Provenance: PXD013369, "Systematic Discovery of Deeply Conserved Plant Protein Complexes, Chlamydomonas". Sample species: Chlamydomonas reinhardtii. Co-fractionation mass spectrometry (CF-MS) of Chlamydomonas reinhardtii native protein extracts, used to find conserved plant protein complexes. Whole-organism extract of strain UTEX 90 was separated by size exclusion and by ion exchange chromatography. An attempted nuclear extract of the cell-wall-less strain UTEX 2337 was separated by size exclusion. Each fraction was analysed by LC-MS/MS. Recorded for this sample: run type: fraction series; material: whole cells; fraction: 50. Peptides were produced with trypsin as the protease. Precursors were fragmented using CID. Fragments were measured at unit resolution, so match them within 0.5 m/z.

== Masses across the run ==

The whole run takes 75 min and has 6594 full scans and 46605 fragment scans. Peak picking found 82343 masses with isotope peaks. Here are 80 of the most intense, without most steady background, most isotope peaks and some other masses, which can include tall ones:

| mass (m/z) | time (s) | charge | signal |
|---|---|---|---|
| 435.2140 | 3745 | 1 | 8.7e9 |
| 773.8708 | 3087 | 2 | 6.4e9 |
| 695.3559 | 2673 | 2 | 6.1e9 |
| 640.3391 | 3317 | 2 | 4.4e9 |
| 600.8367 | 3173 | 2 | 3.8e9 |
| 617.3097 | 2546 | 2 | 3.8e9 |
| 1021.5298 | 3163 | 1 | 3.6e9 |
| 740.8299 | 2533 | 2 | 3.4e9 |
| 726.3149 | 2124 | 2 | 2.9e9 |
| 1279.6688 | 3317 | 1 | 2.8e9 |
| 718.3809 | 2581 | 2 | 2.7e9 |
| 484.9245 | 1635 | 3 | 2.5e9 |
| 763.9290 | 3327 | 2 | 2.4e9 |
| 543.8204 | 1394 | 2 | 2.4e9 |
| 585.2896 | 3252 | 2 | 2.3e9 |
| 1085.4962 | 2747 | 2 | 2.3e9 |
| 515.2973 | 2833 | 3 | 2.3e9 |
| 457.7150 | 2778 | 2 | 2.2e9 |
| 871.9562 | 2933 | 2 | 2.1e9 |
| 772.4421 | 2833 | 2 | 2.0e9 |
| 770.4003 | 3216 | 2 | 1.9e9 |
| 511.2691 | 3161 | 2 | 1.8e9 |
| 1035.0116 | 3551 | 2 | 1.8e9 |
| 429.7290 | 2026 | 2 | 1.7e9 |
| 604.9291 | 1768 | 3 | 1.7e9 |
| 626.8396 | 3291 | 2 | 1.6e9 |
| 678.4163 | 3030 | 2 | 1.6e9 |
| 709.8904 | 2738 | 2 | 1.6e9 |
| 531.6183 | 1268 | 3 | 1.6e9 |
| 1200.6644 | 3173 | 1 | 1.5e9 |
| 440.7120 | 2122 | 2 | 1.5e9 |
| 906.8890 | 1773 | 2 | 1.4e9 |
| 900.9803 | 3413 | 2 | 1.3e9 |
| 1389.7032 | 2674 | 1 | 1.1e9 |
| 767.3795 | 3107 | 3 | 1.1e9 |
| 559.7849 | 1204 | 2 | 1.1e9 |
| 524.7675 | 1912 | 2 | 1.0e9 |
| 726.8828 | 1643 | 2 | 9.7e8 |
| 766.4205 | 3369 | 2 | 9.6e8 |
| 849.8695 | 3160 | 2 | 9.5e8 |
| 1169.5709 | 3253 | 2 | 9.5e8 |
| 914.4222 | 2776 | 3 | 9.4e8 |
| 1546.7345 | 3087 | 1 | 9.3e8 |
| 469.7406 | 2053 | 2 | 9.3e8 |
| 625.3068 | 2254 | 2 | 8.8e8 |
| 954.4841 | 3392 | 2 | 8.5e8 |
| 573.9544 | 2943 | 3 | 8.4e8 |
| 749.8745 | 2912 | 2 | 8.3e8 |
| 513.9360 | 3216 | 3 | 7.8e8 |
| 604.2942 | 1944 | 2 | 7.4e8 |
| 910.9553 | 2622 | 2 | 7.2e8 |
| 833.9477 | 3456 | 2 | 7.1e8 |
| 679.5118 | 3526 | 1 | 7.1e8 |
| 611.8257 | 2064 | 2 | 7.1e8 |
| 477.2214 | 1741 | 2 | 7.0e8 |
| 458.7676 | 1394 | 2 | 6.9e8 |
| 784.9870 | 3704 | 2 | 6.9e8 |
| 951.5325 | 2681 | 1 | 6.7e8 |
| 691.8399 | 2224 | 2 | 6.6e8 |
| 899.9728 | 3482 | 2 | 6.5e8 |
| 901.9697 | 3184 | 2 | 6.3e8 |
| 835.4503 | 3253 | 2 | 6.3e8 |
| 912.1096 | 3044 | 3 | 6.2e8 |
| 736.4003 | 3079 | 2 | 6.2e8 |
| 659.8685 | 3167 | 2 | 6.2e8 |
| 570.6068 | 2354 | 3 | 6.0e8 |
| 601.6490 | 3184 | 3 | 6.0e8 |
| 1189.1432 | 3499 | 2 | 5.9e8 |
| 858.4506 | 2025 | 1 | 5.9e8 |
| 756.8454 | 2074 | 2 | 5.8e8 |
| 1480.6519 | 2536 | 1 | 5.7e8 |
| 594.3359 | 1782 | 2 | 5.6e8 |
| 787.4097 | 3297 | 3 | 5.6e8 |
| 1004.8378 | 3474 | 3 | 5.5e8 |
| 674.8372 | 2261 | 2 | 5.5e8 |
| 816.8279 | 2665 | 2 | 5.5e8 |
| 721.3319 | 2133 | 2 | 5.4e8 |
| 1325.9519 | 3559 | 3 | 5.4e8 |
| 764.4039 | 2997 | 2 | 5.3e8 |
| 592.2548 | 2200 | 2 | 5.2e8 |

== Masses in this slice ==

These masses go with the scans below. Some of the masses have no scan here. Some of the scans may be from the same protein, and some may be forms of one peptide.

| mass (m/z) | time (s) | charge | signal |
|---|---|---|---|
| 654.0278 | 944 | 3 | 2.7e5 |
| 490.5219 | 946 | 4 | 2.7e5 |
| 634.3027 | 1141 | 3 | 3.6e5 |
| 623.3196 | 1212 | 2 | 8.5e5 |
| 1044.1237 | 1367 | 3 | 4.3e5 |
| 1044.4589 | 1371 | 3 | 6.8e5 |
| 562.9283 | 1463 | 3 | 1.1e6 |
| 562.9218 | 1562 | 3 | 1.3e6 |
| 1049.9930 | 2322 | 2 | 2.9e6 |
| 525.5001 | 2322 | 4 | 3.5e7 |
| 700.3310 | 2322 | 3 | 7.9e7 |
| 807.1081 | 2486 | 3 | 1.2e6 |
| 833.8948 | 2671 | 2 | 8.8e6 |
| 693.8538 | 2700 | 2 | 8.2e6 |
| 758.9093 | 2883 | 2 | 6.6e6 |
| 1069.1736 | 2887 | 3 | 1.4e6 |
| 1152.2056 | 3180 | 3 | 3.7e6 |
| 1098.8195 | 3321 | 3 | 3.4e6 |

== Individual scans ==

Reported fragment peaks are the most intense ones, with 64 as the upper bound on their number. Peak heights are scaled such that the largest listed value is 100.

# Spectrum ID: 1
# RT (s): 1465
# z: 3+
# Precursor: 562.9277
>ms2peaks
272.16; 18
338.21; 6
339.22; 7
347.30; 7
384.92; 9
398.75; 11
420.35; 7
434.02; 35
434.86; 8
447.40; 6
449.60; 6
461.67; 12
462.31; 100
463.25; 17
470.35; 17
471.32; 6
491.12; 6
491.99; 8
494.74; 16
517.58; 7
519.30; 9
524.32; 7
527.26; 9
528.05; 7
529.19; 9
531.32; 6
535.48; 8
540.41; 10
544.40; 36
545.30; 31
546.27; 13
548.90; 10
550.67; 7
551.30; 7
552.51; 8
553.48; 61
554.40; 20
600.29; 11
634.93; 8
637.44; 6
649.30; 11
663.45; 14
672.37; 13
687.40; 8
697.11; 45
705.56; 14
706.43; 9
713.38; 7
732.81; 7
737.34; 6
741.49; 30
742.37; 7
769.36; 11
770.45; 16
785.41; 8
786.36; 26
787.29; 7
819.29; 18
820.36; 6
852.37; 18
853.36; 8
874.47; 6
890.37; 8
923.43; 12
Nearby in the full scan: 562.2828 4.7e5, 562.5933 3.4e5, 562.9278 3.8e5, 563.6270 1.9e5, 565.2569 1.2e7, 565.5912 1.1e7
Best match: GFAHVHFANDNDVDK isolated at M+1
P(correct): 99%
Peak annotations:
398.75,b7²⁺
434.02,b8²⁺
494.74,y13³⁺
519.30,y9²⁺
548.90,b10²⁺
637.44,y11²⁺
649.30,b6
663.45,b12²⁺
741.49,y13²⁺
770.45,b14²⁺
819.29,y7
820.36,y7+i
890.37,y8

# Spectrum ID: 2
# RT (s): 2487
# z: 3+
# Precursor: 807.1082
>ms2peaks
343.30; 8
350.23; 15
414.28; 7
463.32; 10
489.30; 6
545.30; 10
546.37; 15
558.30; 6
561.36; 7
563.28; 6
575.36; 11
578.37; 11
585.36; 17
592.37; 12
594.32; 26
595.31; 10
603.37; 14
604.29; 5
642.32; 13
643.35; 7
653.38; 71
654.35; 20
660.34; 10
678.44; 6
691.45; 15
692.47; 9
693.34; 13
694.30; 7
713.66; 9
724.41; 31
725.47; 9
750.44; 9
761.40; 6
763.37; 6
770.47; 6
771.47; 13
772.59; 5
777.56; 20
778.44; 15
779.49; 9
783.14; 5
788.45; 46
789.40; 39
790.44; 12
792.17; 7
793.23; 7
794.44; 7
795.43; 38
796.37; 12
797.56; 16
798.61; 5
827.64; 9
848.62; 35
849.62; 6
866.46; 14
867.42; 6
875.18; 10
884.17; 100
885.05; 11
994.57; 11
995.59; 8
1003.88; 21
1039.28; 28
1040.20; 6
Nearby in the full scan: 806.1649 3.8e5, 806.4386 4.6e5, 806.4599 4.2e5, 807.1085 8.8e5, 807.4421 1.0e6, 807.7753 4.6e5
Best match: ISYAQPKPGEVAALQAAAPAAAPAR
P(correct): 99%
Peak annotations:
343.30,y3
414.28,y4
545.30,b5-H2O
563.28,b5
642.32,b6-H2O
653.38,y7
654.35,y7+i
660.34,b6
713.66,b14²⁺
724.41,y8
725.47,y8+i
770.47,b7-H2O
777.56,b15²⁺
788.45,b7
795.43,y9
796.37,y9+i
848.62,b17²⁺
866.46,y10
875.18,b18-H2O²⁺
884.17,b18²⁺
994.57,y11
995.59,y11+i
1003.88,b21²⁺
1039.28,b22²⁺

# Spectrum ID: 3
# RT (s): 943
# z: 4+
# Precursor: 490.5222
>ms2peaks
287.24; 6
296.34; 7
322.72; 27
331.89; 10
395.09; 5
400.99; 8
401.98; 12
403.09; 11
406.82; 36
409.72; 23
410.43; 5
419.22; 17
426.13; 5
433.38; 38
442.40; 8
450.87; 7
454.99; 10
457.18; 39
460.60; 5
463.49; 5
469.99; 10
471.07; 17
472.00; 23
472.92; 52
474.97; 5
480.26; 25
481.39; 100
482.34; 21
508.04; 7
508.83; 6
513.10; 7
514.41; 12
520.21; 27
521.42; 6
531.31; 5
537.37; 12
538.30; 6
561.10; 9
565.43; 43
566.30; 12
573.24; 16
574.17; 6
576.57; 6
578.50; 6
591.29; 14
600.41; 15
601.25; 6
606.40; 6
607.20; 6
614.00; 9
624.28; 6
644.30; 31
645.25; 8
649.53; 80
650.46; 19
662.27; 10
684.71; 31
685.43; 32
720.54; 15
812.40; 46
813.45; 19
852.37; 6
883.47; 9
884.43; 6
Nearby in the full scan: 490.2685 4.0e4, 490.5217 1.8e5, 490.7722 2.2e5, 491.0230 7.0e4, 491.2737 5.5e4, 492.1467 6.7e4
Best match: AAAPKPAAPKPEPAAATSAGGK
P(correct): 99%
Peak annotations:
331.89,y8²⁺ or y4
409.72,b13³⁺
419.22,y5
433.38,b14³⁺
457.18,b15³⁺
480.26,y11²⁺
514.41,b17³⁺
520.21,y6
565.43,b12²⁺
573.24,y7-H2O
574.17,y7-H2O+i
591.29,y7
614.00,b13²⁺
649.53,b14²⁺
662.27,y8
684.71,b15²⁺
720.54,b16²⁺

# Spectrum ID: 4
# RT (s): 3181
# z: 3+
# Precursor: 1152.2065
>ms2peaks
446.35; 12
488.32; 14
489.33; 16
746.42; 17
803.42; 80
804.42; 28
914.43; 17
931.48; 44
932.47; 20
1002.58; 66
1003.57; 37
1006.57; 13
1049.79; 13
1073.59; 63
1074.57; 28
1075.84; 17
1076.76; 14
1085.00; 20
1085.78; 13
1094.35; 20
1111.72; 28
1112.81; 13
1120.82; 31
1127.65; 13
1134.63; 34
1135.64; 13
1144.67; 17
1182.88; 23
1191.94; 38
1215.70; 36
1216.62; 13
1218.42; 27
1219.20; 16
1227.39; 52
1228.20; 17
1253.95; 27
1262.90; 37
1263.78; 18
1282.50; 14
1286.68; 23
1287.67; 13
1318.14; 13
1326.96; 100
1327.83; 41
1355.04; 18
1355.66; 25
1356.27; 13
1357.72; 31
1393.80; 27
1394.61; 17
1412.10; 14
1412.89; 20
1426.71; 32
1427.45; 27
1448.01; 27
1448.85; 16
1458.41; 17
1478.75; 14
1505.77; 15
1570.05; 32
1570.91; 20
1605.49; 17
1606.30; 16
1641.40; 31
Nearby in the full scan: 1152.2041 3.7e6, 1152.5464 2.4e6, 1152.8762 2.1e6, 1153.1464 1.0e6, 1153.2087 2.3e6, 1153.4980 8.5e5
Best match: GRGDEEAPASATGTAAVEDVAAAAAAAAAQGNADEAAR
P(correct): 90%
Peak annotations:
446.35,y4
746.42,y7
803.42,y8
804.42,y8+i
914.43,y9-NH3
931.48,y9
932.47,y9+i
1002.58,y10
1003.57,y10+i
1049.79,b23²⁺
1073.59,y11
1074.57,y11+i
1085.00,b24²⁺
1111.72,b25-H2O²⁺
1120.82,b25²⁺
1144.67,y12
1182.88,b27-H2O²⁺
1191.94,b27²⁺
1215.70,y13
1216.62,y13+i
1227.39,b28²⁺
1262.90,b29²⁺
1286.68,y14
1287.67,y14+i
1326.96,b30²⁺
1357.72,y15
1412.10,b32²⁺
1448.01,b33²⁺
1570.05,b35²⁺
1605.49,b36²⁺

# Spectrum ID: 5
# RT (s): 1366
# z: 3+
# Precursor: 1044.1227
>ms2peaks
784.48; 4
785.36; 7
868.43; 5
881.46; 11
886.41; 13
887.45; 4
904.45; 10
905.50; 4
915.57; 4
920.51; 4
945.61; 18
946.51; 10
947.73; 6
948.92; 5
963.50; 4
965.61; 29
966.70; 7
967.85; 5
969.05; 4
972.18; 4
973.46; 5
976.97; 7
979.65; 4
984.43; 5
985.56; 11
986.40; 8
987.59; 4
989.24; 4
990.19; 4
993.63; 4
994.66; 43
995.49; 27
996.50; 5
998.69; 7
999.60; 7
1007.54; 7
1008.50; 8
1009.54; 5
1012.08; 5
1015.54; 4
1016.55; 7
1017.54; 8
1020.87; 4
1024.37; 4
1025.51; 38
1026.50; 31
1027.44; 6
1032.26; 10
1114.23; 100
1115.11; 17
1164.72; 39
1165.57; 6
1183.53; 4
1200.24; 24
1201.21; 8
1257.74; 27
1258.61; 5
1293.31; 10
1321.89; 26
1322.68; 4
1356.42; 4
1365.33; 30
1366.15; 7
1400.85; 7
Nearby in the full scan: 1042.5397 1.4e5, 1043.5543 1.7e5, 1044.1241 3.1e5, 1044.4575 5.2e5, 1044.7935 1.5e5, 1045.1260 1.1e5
Best match: SAATASGADATPAEPAPAAEDGEGDGEGEEGSKK
P(correct): 90%
Peak annotations:
785.36,b10-H2O
881.46,y18²⁺ or y28³⁺
886.41,b11-H2O
887.45,b11-H2O+i
904.45,b11
905.50,b11+i
920.51,y9
965.61,y20²⁺
1017.54,y10-H2O
1114.23,y23²⁺
1164.72,y24²⁺
1183.53,b14-H2O
1200.24,y25²⁺
1257.74,y26²⁺
1293.31,y27²⁺
1321.89,y28²⁺
1365.33,y29²⁺

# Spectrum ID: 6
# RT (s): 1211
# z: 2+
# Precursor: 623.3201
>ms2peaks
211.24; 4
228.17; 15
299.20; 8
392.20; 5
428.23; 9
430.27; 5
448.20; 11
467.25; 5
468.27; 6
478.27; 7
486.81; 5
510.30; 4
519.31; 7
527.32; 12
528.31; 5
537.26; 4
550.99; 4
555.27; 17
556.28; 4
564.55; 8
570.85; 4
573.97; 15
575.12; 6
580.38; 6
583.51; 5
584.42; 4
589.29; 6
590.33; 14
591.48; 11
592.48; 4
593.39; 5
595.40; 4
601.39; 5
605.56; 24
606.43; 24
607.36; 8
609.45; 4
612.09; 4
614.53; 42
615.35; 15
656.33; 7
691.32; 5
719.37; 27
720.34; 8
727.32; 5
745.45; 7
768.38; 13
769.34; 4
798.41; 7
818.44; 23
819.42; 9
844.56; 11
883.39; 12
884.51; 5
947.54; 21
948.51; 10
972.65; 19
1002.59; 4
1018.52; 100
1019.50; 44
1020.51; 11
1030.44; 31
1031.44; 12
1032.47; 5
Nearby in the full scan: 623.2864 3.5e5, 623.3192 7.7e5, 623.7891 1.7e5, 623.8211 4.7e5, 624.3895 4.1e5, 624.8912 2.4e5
Best match: VQAEVEAATEAK
P(correct): 99%
Peak annotations:
211.24,b2-NH3
228.17,b2
299.20,b3
428.23,b4
430.27,y4-H2O
448.20,y4
510.30,b5-NH3
519.31,y5
527.32,b5
528.31,b5+i
573.97,y11²⁺
590.33,y6
614.53,precursor-H2O²⁺
656.33,b6
719.37,y7
720.34,y7+i
727.32,b7
798.41,b8
818.44,y8
819.42,y8+i
947.54,y9
948.51,y9+i
1018.52,y10
1019.50,y10+i

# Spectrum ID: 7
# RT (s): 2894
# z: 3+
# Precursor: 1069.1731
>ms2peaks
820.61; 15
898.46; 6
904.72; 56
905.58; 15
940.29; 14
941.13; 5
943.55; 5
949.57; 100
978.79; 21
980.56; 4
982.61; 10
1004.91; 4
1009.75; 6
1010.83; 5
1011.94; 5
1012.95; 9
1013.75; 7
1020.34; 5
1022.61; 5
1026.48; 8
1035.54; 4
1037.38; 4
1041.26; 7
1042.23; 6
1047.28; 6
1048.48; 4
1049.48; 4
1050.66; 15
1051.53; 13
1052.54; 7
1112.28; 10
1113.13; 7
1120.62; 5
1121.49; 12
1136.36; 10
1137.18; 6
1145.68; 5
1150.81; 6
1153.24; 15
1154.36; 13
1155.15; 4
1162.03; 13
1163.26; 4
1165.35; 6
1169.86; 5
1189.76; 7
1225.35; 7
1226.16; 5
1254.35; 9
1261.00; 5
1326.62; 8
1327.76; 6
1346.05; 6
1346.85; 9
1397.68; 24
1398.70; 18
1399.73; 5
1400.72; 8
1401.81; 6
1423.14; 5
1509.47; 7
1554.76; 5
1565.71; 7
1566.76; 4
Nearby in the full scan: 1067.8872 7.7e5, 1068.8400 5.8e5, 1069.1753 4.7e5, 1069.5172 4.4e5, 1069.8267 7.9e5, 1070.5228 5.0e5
Best match: EAAAAEAAAAAGAGGDAAPAPAAPAELAENAAGDAGSK isolated at M+1
P(correct): 55%
Lower-ranked matches: none of these (45%)
Peak annotations:
820.61,y18²⁺
898.46,b11
904.72,y20²⁺
940.29,y21²⁺
1026.48,b13
1189.76,y28²⁺
1225.35,y29²⁺
1326.62,b17
1327.76,b17+i
1397.68,b18
1398.70,b18+i
1400.72,y15
1401.81,y15+i
1565.71,b20
1566.76,b20+i

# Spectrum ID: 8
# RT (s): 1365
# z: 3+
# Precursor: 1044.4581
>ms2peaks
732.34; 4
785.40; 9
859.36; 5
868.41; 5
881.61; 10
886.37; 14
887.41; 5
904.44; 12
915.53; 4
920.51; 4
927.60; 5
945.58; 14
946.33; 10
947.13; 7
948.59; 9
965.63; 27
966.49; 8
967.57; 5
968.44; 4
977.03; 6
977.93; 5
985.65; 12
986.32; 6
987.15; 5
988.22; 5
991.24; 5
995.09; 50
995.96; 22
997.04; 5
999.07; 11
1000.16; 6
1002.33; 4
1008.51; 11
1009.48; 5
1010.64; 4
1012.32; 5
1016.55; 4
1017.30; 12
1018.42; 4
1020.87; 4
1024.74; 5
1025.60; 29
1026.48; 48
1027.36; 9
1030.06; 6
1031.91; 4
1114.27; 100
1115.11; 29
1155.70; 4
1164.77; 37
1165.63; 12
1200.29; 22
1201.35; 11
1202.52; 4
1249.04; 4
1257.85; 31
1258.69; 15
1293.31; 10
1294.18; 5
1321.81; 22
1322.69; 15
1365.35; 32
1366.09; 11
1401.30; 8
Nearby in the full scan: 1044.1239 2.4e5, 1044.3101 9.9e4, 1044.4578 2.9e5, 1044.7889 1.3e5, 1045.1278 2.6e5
Best match: SAATASGADATPAEPAPAAEDGEGDGEGEEGSKK isolated at M+1
P(correct): 90%
Peak annotations:
732.34,b9
785.40,b10-H2O
881.61,y18²⁺ or y28³⁺
886.37,b11-H2O
887.41,b11-H2O+i
904.44,b11
920.51,y9
965.63,y20²⁺
1030.06,y21²⁺
1114.27,y23²⁺
1164.77,y24²⁺
1200.29,y25²⁺
1257.85,y26²⁺
1293.31,y27²⁺
1321.81,y28²⁺
1365.35,y29²⁺

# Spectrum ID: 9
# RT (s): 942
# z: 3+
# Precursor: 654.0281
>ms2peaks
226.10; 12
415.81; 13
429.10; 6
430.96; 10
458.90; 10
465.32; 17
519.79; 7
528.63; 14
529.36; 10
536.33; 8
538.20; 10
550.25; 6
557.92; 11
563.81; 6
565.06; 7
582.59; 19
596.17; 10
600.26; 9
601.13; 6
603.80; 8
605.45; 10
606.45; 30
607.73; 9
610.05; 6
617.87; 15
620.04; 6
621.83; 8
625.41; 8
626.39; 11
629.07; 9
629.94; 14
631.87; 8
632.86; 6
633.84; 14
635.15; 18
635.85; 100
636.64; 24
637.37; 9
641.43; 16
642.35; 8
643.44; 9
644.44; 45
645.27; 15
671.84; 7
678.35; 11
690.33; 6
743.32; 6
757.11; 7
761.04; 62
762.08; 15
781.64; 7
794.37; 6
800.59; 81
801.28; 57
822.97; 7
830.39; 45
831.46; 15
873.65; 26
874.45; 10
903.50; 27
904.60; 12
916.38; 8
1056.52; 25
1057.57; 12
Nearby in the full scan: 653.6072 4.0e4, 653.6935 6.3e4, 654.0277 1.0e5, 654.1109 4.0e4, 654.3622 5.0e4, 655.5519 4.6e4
Best match: AAAPKPAAPKPEPAAATSAGGK isolated at M+1
P(correct): 85%
Lower-ranked matches: none of these (15%)
Peak annotations:
415.81,y10²⁺
519.79,y12-H2O²⁺
528.63,y12²⁺
536.33,b6
606.45,y20³⁺
641.43,y14²⁺
678.35,b8
761.04,y17²⁺
830.39,y10
831.46,y10+i
873.65,y19²⁺
903.50,b10
904.60,b10+i
1056.52,y12
1057.57,y12+i

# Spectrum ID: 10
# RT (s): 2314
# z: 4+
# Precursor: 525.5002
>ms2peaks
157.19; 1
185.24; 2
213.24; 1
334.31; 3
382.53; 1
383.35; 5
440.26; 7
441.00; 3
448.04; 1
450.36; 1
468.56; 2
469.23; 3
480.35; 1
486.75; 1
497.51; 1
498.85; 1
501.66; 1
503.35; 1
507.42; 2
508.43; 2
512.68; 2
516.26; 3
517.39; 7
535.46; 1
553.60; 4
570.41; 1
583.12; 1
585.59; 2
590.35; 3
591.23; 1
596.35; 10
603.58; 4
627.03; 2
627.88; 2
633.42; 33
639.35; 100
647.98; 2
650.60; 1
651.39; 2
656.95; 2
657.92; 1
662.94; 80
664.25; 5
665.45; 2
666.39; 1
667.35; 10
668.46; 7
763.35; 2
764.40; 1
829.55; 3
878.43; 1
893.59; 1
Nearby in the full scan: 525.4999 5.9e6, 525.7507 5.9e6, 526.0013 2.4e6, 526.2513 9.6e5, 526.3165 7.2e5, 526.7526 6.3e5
Best match: LAEQAERYDEMVEEMKK
P(correct): 99%
Peak annotations:
185.24,b2
517.39,y4-H2O
596.35,y14³⁺
603.58,b10²⁺
639.35,y15³⁺
651.39,y10²⁺
662.94,y16³⁺
664.25,y5
763.35,y6
764.40,y6+i
829.55,y13²⁺

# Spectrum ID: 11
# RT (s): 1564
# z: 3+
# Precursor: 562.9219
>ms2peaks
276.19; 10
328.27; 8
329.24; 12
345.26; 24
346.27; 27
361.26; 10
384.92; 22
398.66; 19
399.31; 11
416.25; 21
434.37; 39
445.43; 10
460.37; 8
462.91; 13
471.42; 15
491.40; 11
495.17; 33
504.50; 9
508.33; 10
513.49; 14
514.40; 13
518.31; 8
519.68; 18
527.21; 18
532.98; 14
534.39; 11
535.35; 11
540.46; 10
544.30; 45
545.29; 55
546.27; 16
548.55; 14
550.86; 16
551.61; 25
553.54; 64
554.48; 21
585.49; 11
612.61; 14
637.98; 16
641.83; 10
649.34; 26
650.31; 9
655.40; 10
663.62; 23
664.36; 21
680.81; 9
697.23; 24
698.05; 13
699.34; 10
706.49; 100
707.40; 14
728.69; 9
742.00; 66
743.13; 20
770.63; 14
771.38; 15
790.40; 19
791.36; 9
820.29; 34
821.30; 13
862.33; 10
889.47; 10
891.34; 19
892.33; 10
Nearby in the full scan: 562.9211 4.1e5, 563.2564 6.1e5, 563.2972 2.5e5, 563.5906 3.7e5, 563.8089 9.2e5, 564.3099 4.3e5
Best match: GFAHVHFANDDDVDK
P(correct): 99%
Peak annotations:
276.19,b3
361.26,y3
434.37,b8²⁺
491.40,b9²⁺
495.17,y13³⁺
519.68,y9²⁺
544.30,y14³⁺
637.98,y11²⁺
649.34,b6
650.31,b6+i
706.49,y12²⁺ or y6
742.00,y13²⁺
820.29,y7
821.30,y7+i
891.34,y8
892.33,y8+i

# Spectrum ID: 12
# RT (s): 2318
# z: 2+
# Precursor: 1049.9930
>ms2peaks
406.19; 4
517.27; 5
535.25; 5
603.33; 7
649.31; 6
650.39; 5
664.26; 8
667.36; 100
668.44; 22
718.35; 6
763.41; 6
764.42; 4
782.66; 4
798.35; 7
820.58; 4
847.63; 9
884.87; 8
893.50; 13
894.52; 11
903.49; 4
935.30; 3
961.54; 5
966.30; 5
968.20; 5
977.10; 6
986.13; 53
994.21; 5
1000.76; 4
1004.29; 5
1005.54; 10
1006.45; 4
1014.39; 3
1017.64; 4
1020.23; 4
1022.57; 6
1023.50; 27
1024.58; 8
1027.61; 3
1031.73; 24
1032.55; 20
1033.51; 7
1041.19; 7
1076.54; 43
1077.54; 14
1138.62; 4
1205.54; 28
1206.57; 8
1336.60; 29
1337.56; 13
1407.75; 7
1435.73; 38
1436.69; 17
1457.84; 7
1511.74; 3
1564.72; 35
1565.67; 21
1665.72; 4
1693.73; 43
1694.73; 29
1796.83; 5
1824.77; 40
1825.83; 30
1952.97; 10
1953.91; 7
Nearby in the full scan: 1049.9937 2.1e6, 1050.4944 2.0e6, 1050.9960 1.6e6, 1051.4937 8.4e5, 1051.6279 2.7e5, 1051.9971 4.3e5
The same neutral mass as scan 10, at another charge and at about the same time. The peaks in common include that scan's b10²⁺, y5 and y6.
Best match: LAEQAERYDEMVEEMKK
P(correct): 99%
Peak annotations:
406.19,y3
517.27,y4-H2O
535.25,y4
603.33,b10²⁺
664.26,y5
718.35,b12²⁺
763.41,y6
798.35,b7
820.58,y13-H2O²⁺
847.63,b14²⁺
884.87,y14-H2O²⁺ or y14-NH3²⁺
893.50,y14²⁺
961.54,b8
977.10,b16²⁺
1005.54,y8-H2O
1023.50,y8
1024.58,y8+i
1041.19,precursor-H2O²⁺
1076.54,b9
1077.54,b9+i
1138.62,y9
1205.54,b10
1206.57,b10+i
1336.60,b11
1337.56,b11+i
1407.75,a12
1435.73,b12
1436.69,b12+i
1457.84,y11
1564.72,b13
1565.67,b13+i
1665.72,a14
1693.73,b14
1694.73,b14+i
1796.83,a15
1824.77,b15
1825.83,b15+i
1952.97,b16
1953.91,b16+i

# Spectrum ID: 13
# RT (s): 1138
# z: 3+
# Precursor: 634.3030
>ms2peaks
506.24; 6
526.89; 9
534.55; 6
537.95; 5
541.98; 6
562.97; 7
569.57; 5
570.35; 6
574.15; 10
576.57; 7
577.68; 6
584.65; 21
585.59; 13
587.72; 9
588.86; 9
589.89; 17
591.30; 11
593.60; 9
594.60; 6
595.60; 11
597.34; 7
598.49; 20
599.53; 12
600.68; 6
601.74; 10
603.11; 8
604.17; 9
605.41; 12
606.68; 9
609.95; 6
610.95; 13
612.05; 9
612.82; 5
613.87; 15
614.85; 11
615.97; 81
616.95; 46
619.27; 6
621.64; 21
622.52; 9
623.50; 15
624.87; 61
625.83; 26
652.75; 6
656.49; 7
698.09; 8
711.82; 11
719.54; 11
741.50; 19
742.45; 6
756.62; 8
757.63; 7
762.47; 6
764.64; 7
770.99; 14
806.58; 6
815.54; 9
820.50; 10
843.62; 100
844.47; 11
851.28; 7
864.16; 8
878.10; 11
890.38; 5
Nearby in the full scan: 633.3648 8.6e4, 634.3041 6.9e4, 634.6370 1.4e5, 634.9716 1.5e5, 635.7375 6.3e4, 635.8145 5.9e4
Best match: SKGFAHVHFANDNDVDK
P(correct): 98%
Peak annotations:
587.72,y10²⁺
741.50,y13²⁺
770.99,b14²⁺
820.50,b15²⁺
843.62,y15²⁺
878.10,b16²⁺
890.38,y8

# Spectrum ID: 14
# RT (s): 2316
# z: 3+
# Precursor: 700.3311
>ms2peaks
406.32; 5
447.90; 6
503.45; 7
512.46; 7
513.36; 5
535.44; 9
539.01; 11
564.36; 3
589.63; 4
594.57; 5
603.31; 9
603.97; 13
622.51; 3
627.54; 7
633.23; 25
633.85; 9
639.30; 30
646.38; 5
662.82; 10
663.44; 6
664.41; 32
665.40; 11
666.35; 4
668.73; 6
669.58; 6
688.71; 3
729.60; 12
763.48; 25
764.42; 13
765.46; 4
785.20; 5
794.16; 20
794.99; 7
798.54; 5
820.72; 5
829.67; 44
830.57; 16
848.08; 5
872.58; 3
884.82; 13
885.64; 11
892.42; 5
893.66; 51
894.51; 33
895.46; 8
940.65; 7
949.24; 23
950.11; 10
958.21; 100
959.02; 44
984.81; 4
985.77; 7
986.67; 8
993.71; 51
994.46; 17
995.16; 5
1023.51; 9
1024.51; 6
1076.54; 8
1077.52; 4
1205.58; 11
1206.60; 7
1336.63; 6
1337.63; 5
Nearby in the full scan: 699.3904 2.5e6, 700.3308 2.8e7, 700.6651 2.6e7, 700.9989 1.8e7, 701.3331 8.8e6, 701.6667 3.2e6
Same neutral mass as scan 12, in a different charge state and at about the same time. Recurring here: that scan's b10²⁺, b11, y3, y4, y5, y6, y8 and y14²⁺.
Best match: LAEQAERYDEMVEEMKK
P(correct): 99%
Peak annotations:
406.32,y3
447.90,y7²⁺
512.46,y8²⁺
535.44,y4
539.01,b9²⁺
603.31,b10²⁺
639.30,y15³⁺
646.38,y5-H2O
662.82,y16³⁺
664.41,y5
665.40,y5+i
729.60,y11²⁺
763.48,y6
764.42,y6+i
794.16,y12²⁺
798.54,b7
829.67,y13²⁺
893.66,y14²⁺
958.21,y15²⁺
993.71,y16²⁺
1023.51,y8
1024.51,y8+i
1076.54,b9
1077.52,b9+i
1205.58,b10
1206.60,b10+i
1336.63,b11
1337.63,b11+i

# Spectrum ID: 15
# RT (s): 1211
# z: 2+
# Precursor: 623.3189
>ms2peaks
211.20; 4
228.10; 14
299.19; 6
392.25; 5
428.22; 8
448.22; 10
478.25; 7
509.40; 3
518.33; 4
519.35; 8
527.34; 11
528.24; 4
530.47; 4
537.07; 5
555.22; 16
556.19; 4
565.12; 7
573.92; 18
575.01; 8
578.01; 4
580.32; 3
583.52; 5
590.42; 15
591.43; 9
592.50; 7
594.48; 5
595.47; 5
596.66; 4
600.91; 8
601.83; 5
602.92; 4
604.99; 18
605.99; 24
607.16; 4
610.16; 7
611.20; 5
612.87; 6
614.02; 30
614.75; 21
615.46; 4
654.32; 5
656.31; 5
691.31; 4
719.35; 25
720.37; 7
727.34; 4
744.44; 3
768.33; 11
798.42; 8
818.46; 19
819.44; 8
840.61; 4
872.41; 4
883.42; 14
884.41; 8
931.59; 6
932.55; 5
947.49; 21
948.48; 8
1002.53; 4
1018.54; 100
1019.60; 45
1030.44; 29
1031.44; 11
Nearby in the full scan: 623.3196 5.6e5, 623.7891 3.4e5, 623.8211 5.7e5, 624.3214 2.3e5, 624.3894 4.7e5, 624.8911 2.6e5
The same precursor as scan 6 and at about the same time. Shared peaks include scan 6's y4, y5, y6, y7, y8, y9, y10 and y11²⁺.
Best match: VQAEVEAATEAK
P(correct): 99%
Peak annotations:
211.20,b2-NH3
228.10,b2
299.19,b3
428.22,b4
448.22,y4
509.40,b5-H2O
519.35,y5
527.34,b5
528.24,b5+i
573.92,y11²⁺
590.42,y6
656.31,b6
719.35,y7
720.37,y7+i
727.34,b7
798.42,b8
818.46,y8
819.44,y8+i
947.49,y9
948.48,y9+i
1018.54,y10
1019.60,y10+i

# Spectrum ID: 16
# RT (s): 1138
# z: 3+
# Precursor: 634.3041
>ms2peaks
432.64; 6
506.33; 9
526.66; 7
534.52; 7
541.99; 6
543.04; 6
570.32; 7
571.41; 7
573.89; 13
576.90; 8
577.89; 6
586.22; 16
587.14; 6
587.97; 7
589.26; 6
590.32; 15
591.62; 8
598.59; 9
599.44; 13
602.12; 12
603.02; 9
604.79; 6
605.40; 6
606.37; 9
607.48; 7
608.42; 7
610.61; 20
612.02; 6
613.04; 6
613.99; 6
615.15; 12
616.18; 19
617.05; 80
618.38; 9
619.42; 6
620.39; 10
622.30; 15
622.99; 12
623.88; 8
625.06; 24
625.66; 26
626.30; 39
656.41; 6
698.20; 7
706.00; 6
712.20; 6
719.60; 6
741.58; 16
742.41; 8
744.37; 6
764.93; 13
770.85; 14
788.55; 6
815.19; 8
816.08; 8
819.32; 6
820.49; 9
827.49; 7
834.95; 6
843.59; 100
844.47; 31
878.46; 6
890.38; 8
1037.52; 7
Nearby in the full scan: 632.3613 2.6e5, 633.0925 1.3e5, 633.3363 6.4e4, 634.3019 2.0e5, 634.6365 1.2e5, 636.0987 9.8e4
The same precursor as scan 13 and at about the same time. The peaks in common include scan 13's b14²⁺, b15²⁺, y8, y10²⁺, y13²⁺ and y15²⁺.
Best match: SKGFAHVHFANDNDVDK
P(correct): 99%
Peak annotations:
506.33,b9²⁺
587.97,y10²⁺
590.32,y5
656.41,b12²⁺
706.00,y12²⁺
741.58,y13²⁺
770.85,b14²⁺
819.32,y7
820.49,b15²⁺
843.59,y15²⁺
890.38,y8
1037.52,y9

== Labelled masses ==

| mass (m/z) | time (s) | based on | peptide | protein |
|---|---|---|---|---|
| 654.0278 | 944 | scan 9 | AAAPKPAAPKPEPAAATSAGGK isolated at M+1 | RRM domain-containing protein (A0A2K3DC97) |
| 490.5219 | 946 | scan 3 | AAAPKPAAPKPEPAAATSAGGK | RRM domain-containing protein (A0A2K3DC97) |
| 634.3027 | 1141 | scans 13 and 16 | SKGFAHVHFANDNDVDK | RRM domain-containing protein (A0A2K3DC97) |
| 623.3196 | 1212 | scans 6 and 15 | VQAEVEAATEAK | RRM domain-containing protein (A0A2K3DC97) |
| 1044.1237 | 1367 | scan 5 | SAATASGADATPAEPAPAAEDGEGDGEGEEGSKK | RRM domain-containing protein (A0A2K3DC97) |
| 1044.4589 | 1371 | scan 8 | SAATASGADATPAEPAPAAEDGEGDGEGEEGSKK isolated at M+1 | RRM domain-containing protein (A0A2K3DC97) |
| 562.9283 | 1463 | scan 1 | GFAHVHFANDNDVDK isolated at M+1 | RRM domain-containing protein (A0A2K3DC97) |
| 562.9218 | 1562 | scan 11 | GFAHVHFANDDDVDK | RRM domain-containing protein (A0A2K3DC97) |
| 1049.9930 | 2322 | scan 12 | LAEQAERYDEMVEEMKK | 14-3-3-like protein (P52908) |
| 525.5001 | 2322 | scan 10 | LAEQAERYDEMVEEMKK | 14-3-3-like protein (P52908) |
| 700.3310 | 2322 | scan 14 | LAEQAERYDEMVEEMKK | 14-3-3-like protein (P52908) |
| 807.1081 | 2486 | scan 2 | ISYAQPKPGEVAALQAAAPAAAPAR | RRM domain-containing protein (A0A2K3DC97) |
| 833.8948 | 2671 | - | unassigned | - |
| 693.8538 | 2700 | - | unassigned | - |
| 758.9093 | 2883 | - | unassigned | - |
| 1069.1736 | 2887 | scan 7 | EAAAAEAAAAAGAGGDAAPAPAAPAELAENAAGDAGSK isolated at M+1 (uncertain) | RRM domain-containing protein (A0A2K3DC97), if the peptide is right |
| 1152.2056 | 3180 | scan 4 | GRGDEEAPASATGTAAVEDVAAAAAAAAAQGNADEAAR | RRM domain-containing protein (A0A2K3DC97) |
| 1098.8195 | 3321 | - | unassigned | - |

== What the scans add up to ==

- Scans 1, 2, 3, 4, 5, 6, 8, 9, 11, 13, 15 and 16: 8 peptides of RRM domain-containing protein (CHLRE_10g466450v5, A0A2K3DC97). These scans cover residues 64-97, 177-214, 336-347, 583-597, 613-637, 651-672 and 733-749 of its 776 residues. Scan 7 may belong here too.